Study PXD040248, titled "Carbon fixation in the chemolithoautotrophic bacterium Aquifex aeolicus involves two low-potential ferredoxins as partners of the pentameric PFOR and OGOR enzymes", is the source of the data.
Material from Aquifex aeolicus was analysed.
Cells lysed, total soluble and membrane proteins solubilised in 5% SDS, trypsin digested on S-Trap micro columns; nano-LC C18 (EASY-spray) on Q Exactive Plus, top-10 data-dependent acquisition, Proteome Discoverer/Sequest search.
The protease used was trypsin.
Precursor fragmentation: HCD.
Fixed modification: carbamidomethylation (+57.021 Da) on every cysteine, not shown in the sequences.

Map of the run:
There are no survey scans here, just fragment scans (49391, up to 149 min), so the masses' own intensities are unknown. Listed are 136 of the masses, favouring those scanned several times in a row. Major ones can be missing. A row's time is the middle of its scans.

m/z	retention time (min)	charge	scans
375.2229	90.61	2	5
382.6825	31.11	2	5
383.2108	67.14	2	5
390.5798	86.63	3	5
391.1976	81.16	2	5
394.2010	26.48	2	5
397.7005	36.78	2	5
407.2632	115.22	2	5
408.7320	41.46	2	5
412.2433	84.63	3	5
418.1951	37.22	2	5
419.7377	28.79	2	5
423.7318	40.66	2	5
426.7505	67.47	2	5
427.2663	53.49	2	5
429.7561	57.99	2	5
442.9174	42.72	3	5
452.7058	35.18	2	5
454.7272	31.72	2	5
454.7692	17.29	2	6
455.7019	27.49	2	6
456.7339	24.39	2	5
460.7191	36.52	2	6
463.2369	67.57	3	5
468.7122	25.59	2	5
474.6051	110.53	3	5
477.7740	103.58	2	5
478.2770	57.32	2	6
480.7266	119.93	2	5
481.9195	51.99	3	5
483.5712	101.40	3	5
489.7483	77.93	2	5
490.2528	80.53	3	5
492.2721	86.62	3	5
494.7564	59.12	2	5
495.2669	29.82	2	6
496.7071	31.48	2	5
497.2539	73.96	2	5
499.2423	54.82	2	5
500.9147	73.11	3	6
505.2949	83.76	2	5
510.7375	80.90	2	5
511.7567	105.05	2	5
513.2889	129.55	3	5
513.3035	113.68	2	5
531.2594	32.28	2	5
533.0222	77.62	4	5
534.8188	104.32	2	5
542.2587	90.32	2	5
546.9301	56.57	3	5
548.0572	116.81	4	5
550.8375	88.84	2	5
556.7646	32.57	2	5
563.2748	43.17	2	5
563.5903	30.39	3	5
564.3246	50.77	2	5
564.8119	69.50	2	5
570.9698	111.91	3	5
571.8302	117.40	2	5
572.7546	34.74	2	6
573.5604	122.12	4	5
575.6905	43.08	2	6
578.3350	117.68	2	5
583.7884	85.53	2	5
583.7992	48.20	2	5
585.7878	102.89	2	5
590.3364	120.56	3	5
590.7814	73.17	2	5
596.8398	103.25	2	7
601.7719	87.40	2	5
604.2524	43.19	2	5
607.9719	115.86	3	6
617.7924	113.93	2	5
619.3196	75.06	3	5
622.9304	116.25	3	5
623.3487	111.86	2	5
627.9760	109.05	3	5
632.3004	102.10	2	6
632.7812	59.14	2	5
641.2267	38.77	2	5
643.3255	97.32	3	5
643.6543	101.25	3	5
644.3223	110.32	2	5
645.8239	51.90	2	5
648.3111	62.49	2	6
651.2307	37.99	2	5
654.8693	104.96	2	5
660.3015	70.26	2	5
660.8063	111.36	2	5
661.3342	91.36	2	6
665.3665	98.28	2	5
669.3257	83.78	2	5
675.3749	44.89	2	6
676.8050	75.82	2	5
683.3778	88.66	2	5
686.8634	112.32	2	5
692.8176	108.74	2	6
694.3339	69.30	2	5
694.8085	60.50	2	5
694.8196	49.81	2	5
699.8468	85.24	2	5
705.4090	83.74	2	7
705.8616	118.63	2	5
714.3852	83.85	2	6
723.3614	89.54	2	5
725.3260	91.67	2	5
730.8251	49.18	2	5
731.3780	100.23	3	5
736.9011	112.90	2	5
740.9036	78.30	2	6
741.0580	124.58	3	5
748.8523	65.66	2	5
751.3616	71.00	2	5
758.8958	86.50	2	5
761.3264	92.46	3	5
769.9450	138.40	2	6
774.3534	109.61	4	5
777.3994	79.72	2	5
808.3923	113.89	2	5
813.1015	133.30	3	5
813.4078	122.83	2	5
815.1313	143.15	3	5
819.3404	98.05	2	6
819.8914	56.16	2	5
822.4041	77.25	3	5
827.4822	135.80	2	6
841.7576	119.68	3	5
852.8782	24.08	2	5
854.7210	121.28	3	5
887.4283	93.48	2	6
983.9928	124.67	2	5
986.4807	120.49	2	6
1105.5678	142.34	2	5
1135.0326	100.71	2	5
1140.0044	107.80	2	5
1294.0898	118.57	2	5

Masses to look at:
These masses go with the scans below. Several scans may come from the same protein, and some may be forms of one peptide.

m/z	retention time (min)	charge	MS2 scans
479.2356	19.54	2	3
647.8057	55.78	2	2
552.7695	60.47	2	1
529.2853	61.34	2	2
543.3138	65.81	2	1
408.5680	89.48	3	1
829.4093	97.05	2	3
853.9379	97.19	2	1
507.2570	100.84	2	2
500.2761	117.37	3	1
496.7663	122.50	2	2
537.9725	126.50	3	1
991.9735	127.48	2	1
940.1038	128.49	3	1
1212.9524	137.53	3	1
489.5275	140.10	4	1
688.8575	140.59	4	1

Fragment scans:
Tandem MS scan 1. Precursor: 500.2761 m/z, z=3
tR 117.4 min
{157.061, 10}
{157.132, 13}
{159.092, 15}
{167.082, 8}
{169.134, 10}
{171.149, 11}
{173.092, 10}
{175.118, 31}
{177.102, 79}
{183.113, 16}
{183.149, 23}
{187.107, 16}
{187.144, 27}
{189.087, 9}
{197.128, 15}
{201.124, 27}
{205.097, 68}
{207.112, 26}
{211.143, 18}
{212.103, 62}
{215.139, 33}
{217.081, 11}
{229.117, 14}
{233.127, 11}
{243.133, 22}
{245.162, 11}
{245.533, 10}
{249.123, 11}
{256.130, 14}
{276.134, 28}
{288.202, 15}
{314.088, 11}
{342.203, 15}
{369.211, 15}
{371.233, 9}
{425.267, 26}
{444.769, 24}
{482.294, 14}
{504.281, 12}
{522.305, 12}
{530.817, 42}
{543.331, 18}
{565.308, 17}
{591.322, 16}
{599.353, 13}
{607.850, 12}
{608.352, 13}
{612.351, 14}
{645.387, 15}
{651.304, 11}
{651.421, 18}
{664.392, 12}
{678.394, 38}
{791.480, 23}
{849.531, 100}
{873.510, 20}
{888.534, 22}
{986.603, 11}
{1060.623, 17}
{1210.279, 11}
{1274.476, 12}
First choice: GFAYPNPTHLIIR (0.99)
From: UDP-glucose 4-epimerase (galE, O67164)
Fragment assignments: 849.531 = y7 | 177.102 = a2 | 205.097 = b2 | 530.817 = y9(2+) | 175.118 = y1 | 276.134 = b3 | 425.267 = y7(2+) | 651.421 = y5 | 1060.623 = y9 | 288.202 = y2 | 482.294 = y8(2+) | 612.351 = y10(2+) | 522.305 = y9-17(2+)

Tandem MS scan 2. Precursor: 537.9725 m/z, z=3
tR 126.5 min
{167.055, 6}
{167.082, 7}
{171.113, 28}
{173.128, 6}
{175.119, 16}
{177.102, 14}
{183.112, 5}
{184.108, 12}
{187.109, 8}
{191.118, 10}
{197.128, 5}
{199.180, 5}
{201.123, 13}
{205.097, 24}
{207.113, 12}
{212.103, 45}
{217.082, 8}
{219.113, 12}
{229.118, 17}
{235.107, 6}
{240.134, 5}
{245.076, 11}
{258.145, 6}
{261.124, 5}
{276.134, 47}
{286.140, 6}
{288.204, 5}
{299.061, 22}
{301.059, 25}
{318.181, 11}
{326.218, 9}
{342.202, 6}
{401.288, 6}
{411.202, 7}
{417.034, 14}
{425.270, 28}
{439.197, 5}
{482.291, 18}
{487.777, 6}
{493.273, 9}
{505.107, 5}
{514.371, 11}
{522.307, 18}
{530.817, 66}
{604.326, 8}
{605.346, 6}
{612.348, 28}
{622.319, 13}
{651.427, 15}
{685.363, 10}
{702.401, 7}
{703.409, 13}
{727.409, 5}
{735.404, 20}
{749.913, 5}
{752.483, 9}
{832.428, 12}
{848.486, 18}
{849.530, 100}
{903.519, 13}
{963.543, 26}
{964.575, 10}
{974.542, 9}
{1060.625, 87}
Against scan 1, the neutral mass is about 113.09 Da heavier. The peaks in common include scan 1's y2, y5, y7, y7(2+), y8(2+), y9, y9(2+) and y10(2+). Moved by the same mass: scan 1's b2 to 318.181 (b3 here).
First choice: IGFAYPNPTHLIIR (0.99)
From: UDP-glucose 4-epimerase (galE, O67164)
Fragment assignments: 849.530 = y7 | 1060.625 = y9 | 530.817 = y9(2+) | 276.134 = int(GFA) | 212.103 = int(PN) | 171.113 = b2 | 612.348 = y10(2+) | 425.270 = y7(2+) | 205.097 = int(GF) | 522.307 = y9-17(2+) | 482.291 = y8(2+) | 175.119 = y1 | 651.427 = y5 | 177.102 = int(GF-28) | 219.113 = int(FA) | 207.113 = int(AY-28) | 184.108 = int(PN-28) | 318.181 = b3 | 514.371 = y4 | 191.118 = int(FA-28) | 752.483 = y6 | 326.218 = y5(2+) | 401.288 = y3 | 235.107 = int(AY) | 288.204 = y2 | 261.124 = int(YP) | 749.913 = y13(2+) | 439.197 = int(GFAY)
Probable co-eluting peptide: IDILEFAQK (2+, m/z 538.80): 229.118 = b2 | 342.202 = b3 | 493.273 = y4 | 622.319 = y5 | 735.404 = y6 | 848.486 = y7

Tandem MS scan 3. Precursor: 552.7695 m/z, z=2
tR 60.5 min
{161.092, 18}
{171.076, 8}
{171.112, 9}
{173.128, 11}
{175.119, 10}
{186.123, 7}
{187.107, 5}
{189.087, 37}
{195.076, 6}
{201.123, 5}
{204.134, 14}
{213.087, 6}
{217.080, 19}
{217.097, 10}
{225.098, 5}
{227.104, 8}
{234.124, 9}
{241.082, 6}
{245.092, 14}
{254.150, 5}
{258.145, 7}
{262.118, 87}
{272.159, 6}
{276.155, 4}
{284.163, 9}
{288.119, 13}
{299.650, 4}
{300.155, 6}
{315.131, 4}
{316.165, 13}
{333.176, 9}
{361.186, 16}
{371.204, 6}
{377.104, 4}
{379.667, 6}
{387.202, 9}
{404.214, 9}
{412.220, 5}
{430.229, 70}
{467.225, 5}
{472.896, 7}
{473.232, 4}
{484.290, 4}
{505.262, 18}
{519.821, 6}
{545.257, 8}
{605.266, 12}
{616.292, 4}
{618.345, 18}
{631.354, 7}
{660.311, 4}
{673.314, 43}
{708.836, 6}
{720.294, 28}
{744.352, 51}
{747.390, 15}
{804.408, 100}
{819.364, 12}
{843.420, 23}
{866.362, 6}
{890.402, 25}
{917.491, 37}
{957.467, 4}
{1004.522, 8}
First choice: FNVAGADPEGK (0.99)
From: UDP-glucose 4-epimerase (galE, O67164)
Fragment assignments: 262.118 = b2 | 430.229 = y4 | 744.352 = y8 | 673.314 = y7 | 843.420 = y9 | 361.186 = b3 | 204.134 = y2 | 245.092 = b2-17 | 333.176 = y3 | 234.124 = a2 | 545.257 = y5 | 186.123 = y2-18 | 187.107 = y2-17 | 412.220 = y4-18 | 616.292 = y6 | 315.131 = int(AGAD) | 957.467 = y10

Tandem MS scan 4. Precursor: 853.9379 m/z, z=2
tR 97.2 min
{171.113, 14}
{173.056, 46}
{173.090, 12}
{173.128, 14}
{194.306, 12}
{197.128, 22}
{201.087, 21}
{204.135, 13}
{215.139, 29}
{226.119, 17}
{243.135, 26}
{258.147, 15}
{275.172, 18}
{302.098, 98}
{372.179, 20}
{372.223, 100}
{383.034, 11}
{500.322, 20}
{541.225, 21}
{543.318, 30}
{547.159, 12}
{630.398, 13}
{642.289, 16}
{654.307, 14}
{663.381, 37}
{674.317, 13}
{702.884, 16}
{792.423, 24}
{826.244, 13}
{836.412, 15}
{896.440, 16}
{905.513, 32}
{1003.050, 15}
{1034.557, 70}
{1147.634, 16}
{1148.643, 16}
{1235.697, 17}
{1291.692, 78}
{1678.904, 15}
First choice: GDELGSIELEYKPQK selected as M+1 (0.99)
From: RNA 3'-terminal phosphate cyclase (rtcA, O66884)
Fragment assignments: 372.223 = y3 | 302.098 = b3 | 1291.692 = y11 | 1034.557 = y8 | 173.056 = b2 | 663.381 = y5 | 905.513 = y7 | 215.139 = int(EL-28) | 243.135 = int(EL) | 792.423 = y6 | 541.225 = b6-18 | 372.179 = int(ELE) | 500.322 = y4 | 275.172 = y2 | 226.119 = int(PQ) | 702.884 = y12(2+) | 1148.643 = y9 M+1 | 1147.634 = y9 | 896.440 = b9-18 | 258.147 = y2-17 | 171.113 = int(LG) | 654.307 = b7-18

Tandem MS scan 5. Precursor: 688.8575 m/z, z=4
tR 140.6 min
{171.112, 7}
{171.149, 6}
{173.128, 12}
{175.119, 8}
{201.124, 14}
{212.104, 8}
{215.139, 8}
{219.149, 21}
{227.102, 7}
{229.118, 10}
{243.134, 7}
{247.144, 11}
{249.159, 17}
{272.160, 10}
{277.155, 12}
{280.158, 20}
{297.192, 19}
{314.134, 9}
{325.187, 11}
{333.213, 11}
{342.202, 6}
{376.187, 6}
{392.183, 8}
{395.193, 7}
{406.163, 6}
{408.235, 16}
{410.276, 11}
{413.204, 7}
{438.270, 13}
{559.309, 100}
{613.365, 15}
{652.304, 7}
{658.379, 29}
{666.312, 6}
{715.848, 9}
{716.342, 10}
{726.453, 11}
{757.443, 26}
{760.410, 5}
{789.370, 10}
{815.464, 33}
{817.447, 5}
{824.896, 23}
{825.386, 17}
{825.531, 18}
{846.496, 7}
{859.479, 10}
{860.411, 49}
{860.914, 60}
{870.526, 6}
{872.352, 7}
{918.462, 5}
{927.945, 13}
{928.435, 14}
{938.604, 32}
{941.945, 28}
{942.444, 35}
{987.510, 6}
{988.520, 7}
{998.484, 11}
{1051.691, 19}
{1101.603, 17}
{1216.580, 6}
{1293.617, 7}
First choice: VFEEFKPDAVMHFAAYIVVPESVK (0.99)
From: UDP-glucose 4-epimerase (galE, O67164)
Fragment assignments: 559.309 = y5 | 860.914 = b15(2+) M+1 | 860.411 = b15(2+) | 942.444 = b16(2+) M+1 | 658.379 = y6 | 941.945 = b16(2+) | 757.443 = y7 | 824.896 = b14(2+) | 219.149 = a2 | 280.158 = y5(2+) | 333.213 = y3 | 998.484 = b17(2+) | 247.144 = b2 | 789.370 = b13(2+) | 715.848 = b12(2+) | 314.134 = int(PES) | 413.204 = int(VPES) | 652.304 = b5 | 1293.617 = b11 | 376.187 = b3 | 870.526 = y8 | 406.163 = int(FEE)
Probable co-eluting peptide: GPGLIIVIPIIDR (2+, m/z 688.44): 175.119 = y1 | 212.104 = b3 | 325.187 = b4 | 438.270 = b5 | 613.365 = y5 | 726.453 = y6 | 938.604 = y8 | 1051.691 = y9

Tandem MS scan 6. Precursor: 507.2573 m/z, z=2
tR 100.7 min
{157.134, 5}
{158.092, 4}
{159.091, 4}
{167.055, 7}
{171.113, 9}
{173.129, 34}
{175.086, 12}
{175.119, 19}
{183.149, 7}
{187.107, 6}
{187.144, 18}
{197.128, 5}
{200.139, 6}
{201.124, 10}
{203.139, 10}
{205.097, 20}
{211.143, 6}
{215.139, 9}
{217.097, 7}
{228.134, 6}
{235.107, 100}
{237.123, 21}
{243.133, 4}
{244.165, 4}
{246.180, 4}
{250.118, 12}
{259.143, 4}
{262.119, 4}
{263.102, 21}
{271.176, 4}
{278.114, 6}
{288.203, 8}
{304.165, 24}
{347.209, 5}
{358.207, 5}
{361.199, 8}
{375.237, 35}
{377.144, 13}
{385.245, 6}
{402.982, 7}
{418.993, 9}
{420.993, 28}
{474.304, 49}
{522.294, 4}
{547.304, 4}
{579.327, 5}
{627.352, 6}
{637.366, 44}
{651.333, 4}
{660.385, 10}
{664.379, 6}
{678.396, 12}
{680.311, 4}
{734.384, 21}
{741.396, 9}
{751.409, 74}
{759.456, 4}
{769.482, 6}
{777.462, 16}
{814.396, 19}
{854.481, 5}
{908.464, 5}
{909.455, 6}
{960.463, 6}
First choice: DFNYVSLR (0.99)
From: UDP-glucose 4-epimerase (galE, O67164)
Fragment assignments: 235.107 = a2 | 751.409 = y6 | 474.304 = y4 | 637.366 = y5 | 375.237 = y3 | 173.129 = int(SL-28) | 734.384 = y6-17 | 263.102 = b2 | 175.119 = y1 | 377.144 = b3 | 250.118 = int(NY-28) | 201.124 = int(SL) | 288.203 = y2 | 278.114 = int(NY) | 187.107 = int(VS) | 358.207 = y3-17 | 262.119 = int(FN) | 158.092 = y1-17 | 271.176 = y2-17

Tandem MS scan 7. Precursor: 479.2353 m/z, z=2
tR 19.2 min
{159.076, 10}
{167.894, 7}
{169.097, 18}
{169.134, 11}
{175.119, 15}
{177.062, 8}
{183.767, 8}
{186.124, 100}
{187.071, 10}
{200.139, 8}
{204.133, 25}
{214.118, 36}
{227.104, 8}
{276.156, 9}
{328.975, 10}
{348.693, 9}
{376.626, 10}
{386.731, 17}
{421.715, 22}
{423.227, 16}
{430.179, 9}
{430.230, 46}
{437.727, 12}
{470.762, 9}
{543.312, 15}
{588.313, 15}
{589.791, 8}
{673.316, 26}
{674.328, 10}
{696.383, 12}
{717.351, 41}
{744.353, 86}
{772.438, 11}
Compared with scan 3, this peptide measures about 147.07 Da lighter. Recurring here: scan 3's y2, y4, y7 and y8. Moved by the same mass: scan 3's b3 to 214.118 (b2 here).
First choice: NVAGADPEGK (0.80) / other (0.20)
From: UDP-glucose 4-epimerase (galE, O67164), if the peptide is right
Fragment assignments: 186.124 = a2 | 744.353 = y8 | 430.230 = y4 | 214.118 = b2 | 673.316 = y7 | 204.133 = y2 | 187.071 = int(AD) | 159.076 = int(AD-28) | 227.104 = int(PE)

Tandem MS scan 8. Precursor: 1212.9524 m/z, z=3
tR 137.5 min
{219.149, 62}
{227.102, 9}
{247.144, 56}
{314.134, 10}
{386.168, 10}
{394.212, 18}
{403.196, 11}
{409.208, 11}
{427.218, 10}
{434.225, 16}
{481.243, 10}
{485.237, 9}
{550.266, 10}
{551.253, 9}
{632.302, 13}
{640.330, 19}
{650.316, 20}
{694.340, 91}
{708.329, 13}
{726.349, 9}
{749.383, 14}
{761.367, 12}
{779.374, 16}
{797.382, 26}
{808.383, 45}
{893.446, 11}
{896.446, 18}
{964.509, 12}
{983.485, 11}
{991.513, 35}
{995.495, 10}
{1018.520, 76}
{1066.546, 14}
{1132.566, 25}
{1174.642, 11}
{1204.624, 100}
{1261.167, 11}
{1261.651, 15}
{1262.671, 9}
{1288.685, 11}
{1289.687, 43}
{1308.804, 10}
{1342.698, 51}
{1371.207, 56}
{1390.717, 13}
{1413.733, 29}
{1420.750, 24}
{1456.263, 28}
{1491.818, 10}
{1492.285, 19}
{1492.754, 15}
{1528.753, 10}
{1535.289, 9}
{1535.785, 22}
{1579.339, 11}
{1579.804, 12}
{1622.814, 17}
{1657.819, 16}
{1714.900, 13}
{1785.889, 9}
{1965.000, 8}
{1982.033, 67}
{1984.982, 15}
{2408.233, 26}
First choice: FVFSSSAAVYGIPESIPVKEDAPLNPINPYGETK (0.99)
From: UDP-glucose 4-epimerase (galE, O67164)
Fragment assignments: 1204.624 = y22(2+) | 694.340 = y6 | 1018.520 = y9 | 1982.033 = y18 | 219.149 = a2 | 247.144 = b2 | 1371.207 = y25(2+) | 1342.698 = y12 | 808.383 = y7 | 1289.687 = y24(2+) | 991.513 = y18(2+) | 1413.733 = y13 | 1456.263 = y27(2+) | 797.382 = b8 | 2408.233 = y22 | 1132.566 = y10 | 1420.750 = y26(2+) | 1535.785 = y29(2+) M+1 | 640.330 = int(PVKEDA) | 394.212 = b3 | 896.446 = b9 | 1657.819 = y15 | 434.225 = y4 | 779.374 = b8-18 | 708.329 = b7-18 | 1261.167 = y23(2+) | 893.446 = y16(2+) | 481.243 = b4 | 314.134 = int(PES) | 427.218 = int(IPES) | 550.266 = b5-18 | 1528.753 = y14 | 1535.289 = y29(2+) | 1785.889 = y16 | 726.349 = b7 | 227.102 = int(PE) | 1965.000 = y18-17

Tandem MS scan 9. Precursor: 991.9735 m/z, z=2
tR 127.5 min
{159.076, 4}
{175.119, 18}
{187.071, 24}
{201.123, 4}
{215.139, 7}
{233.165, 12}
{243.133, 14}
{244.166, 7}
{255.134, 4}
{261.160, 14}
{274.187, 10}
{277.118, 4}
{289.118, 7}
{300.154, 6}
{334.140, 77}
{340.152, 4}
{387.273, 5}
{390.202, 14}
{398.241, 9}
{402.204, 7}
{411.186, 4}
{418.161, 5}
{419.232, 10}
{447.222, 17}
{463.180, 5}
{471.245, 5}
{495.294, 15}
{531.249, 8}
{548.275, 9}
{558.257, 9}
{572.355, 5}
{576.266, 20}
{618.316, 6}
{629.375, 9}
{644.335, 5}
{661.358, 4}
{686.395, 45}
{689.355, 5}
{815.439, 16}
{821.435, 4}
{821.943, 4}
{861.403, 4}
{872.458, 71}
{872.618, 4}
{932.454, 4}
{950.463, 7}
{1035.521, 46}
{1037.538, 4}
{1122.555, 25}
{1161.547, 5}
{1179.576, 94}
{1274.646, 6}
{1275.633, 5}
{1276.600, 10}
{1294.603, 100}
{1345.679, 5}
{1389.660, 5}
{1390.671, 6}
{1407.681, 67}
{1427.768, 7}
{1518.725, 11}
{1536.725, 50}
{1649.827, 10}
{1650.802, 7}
First choice: GEFLELDGSYGEGGGQIVR (0.99)
From: RNA 3'-terminal phosphate cyclase (rtcA, O66884)
Fragment assignments: 1294.603 = y13 | 1179.576 = y12 | 334.140 = b3 | 872.458 = y9 | 1407.681 = y14 | 1536.725 = y15 | 1035.521 = y10 | 686.395 = y7 | 1122.555 = y11 | 187.071 = b2 | 576.266 = b5 | 175.119 = y1 | 447.222 = b4 | 815.439 = y8 | 243.133 = int(LE) | 390.202 = int(EFL) | 261.160 = int(FL) | 233.165 = int(FL-28) | 1518.725 = y15-18 | 274.187 = y2 | 419.232 = a4 | 1649.827 = y16 | 1276.600 = y13-18 | 629.375 = y6 | 548.275 = a5 | 558.257 = b5-18 | 398.241 = int(GQIV) | 215.139 = int(LE-28) | 1390.671 = y14-17 | 471.245 = int(LELD) | 689.355 = b6 | 387.273 = y3 | 572.355 = y5 | 661.358 = a6 | 159.076 = a2 | 861.403 = b8 | 277.118 = int(EF)

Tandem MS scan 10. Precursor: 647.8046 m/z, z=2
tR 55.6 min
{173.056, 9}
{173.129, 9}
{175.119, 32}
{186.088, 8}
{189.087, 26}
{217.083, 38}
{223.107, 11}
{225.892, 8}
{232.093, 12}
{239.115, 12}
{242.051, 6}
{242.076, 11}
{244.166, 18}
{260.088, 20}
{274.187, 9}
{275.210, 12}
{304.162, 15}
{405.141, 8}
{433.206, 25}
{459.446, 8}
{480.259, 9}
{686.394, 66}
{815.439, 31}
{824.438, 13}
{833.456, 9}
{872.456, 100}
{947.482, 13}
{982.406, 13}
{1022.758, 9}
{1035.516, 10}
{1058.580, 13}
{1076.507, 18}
Relative to scan 9, the neutral mass is about 688.34 Da lighter. Recurring here: scan 9's y1, y2, y7, y8, y9 and y10.
First choice: DGSYGEGGGQIVR (0.99)
From: RNA 3'-terminal phosphate cyclase (rtcA, O66884)
Fragment assignments: 872.456 = y9 | 686.394 = y7 | 175.119 = y1 | 815.439 = y8 | 260.088 = b3 | 232.093 = a3 | 242.076 = b3-18 | 1035.516 = y10 | 173.056 = b2 | 274.187 = y2 | 186.088 = int(GQ) | 405.141 = b4-18

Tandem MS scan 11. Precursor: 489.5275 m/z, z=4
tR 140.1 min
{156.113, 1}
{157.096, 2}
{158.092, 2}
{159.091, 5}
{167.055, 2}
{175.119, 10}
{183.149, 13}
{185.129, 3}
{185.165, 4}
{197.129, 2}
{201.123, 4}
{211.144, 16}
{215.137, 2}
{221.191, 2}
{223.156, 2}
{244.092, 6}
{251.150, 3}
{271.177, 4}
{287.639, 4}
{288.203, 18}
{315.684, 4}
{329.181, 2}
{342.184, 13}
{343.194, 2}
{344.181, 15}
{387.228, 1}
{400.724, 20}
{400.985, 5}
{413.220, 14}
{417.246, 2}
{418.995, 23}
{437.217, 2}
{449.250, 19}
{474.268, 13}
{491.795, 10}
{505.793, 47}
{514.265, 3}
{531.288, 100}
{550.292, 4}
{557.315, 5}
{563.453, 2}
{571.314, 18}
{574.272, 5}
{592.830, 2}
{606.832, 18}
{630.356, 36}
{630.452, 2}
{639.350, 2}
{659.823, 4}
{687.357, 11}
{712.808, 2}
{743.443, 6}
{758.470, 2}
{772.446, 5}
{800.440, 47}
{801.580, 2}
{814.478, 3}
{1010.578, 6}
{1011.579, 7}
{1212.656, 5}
First choice: HLADHLIPLMALVGGEIR (0.99)
From: RNA 3'-terminal phosphate cyclase (rtcA, O66884)
Fragment assignments: 531.288 = y5 | 505.793 = b9(2+) | 800.440 = b7 | 630.356 = y6 | 400.724 = b7(2+) | 449.250 = b8(2+) | 288.203 = y2 | 571.314 = b10(2+) | 606.832 = b11(2+) | 211.144 = int(IP) | 344.181 = b6(2+) | 413.220 = int(PLMA) | 342.184 = int(PLM) | 183.149 = int(IP-28) | 474.268 = y4 | 687.357 = b6 | 175.119 = y1 | 1011.579 = b9 M+1 | 743.443 = y7 | 244.092 = int(GGE) | 1010.578 = b9 | 772.446 = a7 | 574.272 = b5 | 1212.656 = b11 | 287.639 = b5(2+) | 271.177 = y2-17 | 315.684 = y6(2+) | 251.150 = b2 | 514.265 = y5-17 | 814.478 = y8 | 185.129 = int(LA) | 158.092 = y1-17 | 157.096 = int(VG) | 417.246 = y3 | 223.156 = a2 | 437.217 = b4

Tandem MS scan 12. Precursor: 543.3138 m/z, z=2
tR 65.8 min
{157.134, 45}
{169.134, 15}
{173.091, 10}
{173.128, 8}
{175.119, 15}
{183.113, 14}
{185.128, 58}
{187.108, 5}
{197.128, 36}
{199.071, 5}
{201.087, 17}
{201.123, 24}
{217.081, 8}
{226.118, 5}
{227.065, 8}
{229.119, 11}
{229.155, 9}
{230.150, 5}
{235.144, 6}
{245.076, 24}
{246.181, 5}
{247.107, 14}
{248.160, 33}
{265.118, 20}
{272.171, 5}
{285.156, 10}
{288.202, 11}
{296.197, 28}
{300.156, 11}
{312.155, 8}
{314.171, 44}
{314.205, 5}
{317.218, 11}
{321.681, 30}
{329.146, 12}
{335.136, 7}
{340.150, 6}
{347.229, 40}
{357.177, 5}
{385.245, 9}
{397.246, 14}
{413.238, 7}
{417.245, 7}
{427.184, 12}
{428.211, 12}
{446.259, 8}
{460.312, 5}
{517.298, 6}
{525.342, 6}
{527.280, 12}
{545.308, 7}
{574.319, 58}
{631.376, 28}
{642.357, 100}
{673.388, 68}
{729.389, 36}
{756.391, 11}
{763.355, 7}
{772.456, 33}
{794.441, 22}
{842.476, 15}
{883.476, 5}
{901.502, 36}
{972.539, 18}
First choice: LAEVVGAEAVK (0.99)
From: RNA 3'-terminal phosphate cyclase (rtcA, O66884)
Fragment assignments: 673.388 = y7 | 574.319 = y6 | 185.128 = b2 | 157.134 = a2 | 314.171 = b3 | 901.502 = y9 | 772.456 = y8 | 972.539 = y10 | 329.146 = int(GAEA) | 317.218 = y3 | 300.156 = int(AEV) | 229.155 = y2-17 | 385.245 = a4 | 446.259 = y4 | 413.238 = b4 | 517.298 = y5 | 246.181 = y2 | 357.177 = int(VGAE)
Probable co-eluting peptide: EYYGNIVTK (2+, m/z 543.78): 248.160 = y2 | 347.229 = y3 | 460.312 = y4 | 631.376 = y6 | 794.441 = y7

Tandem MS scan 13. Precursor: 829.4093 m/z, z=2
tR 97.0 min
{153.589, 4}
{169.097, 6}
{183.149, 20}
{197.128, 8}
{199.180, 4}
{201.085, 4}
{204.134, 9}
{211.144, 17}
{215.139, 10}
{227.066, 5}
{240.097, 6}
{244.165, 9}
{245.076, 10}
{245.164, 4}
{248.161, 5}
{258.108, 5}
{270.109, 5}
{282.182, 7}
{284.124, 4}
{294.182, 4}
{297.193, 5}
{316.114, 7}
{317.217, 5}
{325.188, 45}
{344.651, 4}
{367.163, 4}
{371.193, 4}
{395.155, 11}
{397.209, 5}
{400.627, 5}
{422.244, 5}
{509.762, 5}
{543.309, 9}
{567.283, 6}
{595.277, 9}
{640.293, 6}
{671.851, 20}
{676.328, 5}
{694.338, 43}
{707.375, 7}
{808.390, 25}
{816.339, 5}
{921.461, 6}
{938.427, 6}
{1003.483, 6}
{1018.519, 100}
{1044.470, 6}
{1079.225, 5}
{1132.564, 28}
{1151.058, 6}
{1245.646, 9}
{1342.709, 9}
Against scan 8, this peptide measures about 1979.03 Da lighter. The peaks in common include scan 8's y6, y7, y9, y10 and y12.
First choice: EDAPLNPINPYGETK (0.99)
From: UDP-glucose 4-epimerase (galE, O67164)
Fragment assignments: 1018.519 = y9 | 325.188 = int(PLN) | 694.338 = y6 | 1132.564 = y10 | 808.390 = y7 | 183.149 = int(PL-28) | 671.851 = y12(2+) | 211.144 = int(PL) | 395.155 = b4-18 | 245.076 = b2 | 1342.709 = y12 | 1245.646 = y11 | 282.182 = int(APL) | 707.375 = y13(2+) | 316.114 = b3 | 921.461 = y8 | 169.097 = int(AP) | 640.293 = b6 | 248.161 = y2 | 227.066 = b2-18 | 509.762 = y9(2+) | 676.328 = y6-18 | 397.209 = int(DAPL) | 284.124 = int(DAP)

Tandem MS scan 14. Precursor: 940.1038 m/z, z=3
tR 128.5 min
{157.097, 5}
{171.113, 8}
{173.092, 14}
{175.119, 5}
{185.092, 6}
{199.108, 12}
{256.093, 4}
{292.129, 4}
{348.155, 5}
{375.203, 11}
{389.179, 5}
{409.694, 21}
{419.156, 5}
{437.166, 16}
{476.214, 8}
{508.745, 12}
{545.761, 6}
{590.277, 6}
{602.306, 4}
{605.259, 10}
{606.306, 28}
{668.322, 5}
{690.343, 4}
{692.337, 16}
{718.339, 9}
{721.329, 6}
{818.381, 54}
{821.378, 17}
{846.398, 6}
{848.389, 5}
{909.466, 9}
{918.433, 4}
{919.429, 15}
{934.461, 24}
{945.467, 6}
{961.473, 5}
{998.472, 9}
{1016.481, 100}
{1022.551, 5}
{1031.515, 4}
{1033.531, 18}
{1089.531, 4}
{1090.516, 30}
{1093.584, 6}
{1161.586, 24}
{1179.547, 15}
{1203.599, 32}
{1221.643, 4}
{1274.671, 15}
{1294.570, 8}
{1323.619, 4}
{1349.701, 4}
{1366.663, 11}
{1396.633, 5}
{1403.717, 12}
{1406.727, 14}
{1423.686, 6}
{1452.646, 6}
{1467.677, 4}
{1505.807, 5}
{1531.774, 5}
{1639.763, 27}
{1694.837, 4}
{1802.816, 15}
First choice: TAAGEFDRLEIYGTDYPTPDGTCIR (0.99)
From: UDP-glucose 4-epimerase (galE, O67164)
Fragment assignments: 1016.481 = y9 | 818.381 = y7 | 1203.599 = b11 | 1090.516 = b10 | 606.306 = y5 | 1639.763 = b15 | 409.694 = y7(2+) | 437.166 = int(YGTD) | 1802.816 = b16 | 1179.547 = y10 | 919.429 = y8 | 173.092 = b2 | 199.108 = int(PT) | 508.745 = y9(2+) | 1366.663 = b12 | 998.472 = y9-18 | 171.113 = int(PT-28) | 1294.570 = y11 | 1452.646 = y13 | 721.329 = y6 | 590.277 = y10(2+) | 1423.686 = b13 | 545.761 = b10(2+) | 848.389 = b8 | 175.119 = y1 | 961.473 = b9 | 1323.619 = y23(2+) | 602.306 = b11(2+)
Probable co-eluting peptide: SPYQEIQVIESPEFGR (2+, m/z 939.96): 185.092 = b2 | 348.155 = b3 | 476.214 = b4 | 605.259 = b5 | 692.337 = y6 | 718.339 = b6 | 821.378 = y7 | 846.398 = b7 | 934.461 = y8 | 945.467 = b8 | 1033.531 = y9 | 1161.586 = y10 | 1274.671 = y11 | 1403.717 = y12 | 1531.774 = y13 | 1694.837 = y14

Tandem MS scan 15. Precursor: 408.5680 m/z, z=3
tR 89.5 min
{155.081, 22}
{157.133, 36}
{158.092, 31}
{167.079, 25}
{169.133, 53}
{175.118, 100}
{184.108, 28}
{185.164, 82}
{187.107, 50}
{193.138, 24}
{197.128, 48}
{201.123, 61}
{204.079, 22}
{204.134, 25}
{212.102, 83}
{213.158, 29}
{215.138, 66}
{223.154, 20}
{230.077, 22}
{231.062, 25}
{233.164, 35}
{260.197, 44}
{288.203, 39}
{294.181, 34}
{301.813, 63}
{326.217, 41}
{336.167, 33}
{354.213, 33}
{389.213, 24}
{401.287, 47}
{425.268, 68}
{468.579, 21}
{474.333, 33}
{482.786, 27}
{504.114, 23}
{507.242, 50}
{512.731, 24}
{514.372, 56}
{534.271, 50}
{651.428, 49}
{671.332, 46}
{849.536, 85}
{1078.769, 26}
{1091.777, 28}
Against scan 1, the neutral mass is about 275.12 Da lighter. Recurring here: that scan's y1, y2, y5, y7 and y7(2+).
First choice: YPNPTHLIIR (0.99)
From: UDP-glucose 4-epimerase (galE, O67164)
Fragment assignments: 175.118 = y1 | 849.536 = y7 | 425.268 = y7(2+) | 514.372 = y4 | 651.428 = y5 | 401.287 = y3 | 326.217 = y5(2+) | 288.203 = y2 | 354.213 = y9(3+) | 336.167 = int(PTH) | 158.092 = y1-17

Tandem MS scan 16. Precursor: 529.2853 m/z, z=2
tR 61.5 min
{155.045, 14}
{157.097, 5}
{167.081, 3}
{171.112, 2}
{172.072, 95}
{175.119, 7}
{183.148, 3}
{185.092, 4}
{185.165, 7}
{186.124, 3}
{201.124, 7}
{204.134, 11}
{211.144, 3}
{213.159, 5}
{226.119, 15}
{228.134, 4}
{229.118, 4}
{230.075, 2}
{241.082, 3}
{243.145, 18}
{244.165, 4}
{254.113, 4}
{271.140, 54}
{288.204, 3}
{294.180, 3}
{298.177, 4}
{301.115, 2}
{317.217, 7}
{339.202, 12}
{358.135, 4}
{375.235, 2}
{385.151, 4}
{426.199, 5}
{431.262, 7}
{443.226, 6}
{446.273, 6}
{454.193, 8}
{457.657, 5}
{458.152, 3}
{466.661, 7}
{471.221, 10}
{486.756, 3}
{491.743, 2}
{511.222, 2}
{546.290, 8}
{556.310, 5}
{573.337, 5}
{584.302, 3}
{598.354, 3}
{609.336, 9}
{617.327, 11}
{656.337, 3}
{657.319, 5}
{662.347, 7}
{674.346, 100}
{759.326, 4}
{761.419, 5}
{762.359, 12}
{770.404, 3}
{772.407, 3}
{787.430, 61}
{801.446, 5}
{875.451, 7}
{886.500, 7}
First choice: GNVLGADNLGK (0.99)
From: RNA 3'-terminal phosphate cyclase (rtcA, O66884)
Fragment assignments: 674.346 = y7 | 172.072 = b2 | 787.430 = y8 | 271.140 = b3 | 243.145 = a3 | 155.045 = b2-17 | 617.327 = y6 | 204.134 = y2 | 546.290 = y5 | 431.262 = y4 | 185.165 = int(VL-28) | 317.217 = y3 | 886.500 = y9 | 657.319 = y7-17 | 213.159 = int(VL) | 358.135 = int(GADN) | 228.134 = int(NL) | 254.113 = b3-17 | 186.124 = y2-18 | 770.404 = y8-17 | 656.337 = y7-18 | 171.112 = int(LG) | 230.075 = int(DN) | 301.115 = int(ADN)

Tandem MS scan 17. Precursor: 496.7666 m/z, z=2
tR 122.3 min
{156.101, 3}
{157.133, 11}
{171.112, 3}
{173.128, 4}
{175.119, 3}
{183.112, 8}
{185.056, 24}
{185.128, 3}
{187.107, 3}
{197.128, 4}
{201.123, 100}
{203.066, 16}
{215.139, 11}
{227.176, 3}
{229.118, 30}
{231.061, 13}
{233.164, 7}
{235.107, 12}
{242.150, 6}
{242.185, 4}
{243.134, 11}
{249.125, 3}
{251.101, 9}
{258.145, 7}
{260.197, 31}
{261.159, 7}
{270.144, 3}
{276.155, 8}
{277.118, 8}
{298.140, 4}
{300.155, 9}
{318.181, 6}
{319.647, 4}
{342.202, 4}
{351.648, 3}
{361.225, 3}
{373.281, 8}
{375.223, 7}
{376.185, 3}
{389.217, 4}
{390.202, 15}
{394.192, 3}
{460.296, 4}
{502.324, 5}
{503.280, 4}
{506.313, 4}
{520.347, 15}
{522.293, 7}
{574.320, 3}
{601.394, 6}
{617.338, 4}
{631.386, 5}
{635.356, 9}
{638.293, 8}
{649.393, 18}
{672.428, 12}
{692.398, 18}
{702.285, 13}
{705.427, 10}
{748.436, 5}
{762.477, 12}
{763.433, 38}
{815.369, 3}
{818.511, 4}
First choice: DDLEFIIK (0.99)
From: UDP-glucose 4-epimerase (galE, O67164)
Fragment assignments: 260.197 = y2 | 649.393 = y5 | 203.066 = a2 | 520.347 = y4 | 231.061 = b2 | 762.477 = y6 | 373.281 = y3 | 631.386 = y5-18 | 242.185 = y2-18

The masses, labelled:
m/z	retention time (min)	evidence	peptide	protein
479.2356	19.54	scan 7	NVAGADPEGK (uncertain)	galE, if the peptide is right
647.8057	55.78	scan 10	DGSYGEGGGQIVR	rtcA
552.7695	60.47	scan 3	FNVAGADPEGK	galE
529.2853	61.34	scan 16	GNVLGADNLGK	rtcA
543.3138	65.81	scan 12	LAEVVGAEAVK	rtcA
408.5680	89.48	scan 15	YPNPTHLIIR	galE
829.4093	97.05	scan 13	EDAPLNPINPYGETK	galE
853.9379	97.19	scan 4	GDELGSIELEYKPQK selected as M+1	rtcA
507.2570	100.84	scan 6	DFNYVSLR	galE
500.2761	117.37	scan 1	GFAYPNPTHLIIR	galE
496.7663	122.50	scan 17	DDLEFIIK	galE
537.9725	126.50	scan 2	IGFAYPNPTHLIIR	galE
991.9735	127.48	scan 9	GEFLELDGSYGEGGGQIVR	rtcA
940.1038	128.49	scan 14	TAAGEFDRLEIYGTDYPTPDGTCIR	galE
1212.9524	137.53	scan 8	FVFSSSAAVYGIPESIPVKEDAPLNPINPYGETK	galE
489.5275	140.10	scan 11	HLADHLIPLMALVGGEIR	rtcA
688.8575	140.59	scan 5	VFEEFKPDAVMHFAAYIVVPESVK	galE

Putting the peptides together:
- Scans 1, 2, 3, 5, 6, 8, 13, 14, 15 and 17: 10 peptides of UDP-glucose 4-epimerase (galE, O67164). These scans cover residues 61-84, 112-145, 161-168, 170-194, 198-222 and 308-315 of its 327 residues. Scan 7 may belong here too.
- Scans 4, 9, 10, 11, 12 and 16: 6 peptides of RNA 3'-terminal phosphate cyclase (rtcA, O66884). These scans cover residues 2-20, 68-82, 266-276, 280-290 and 305-322 of its 360 residues.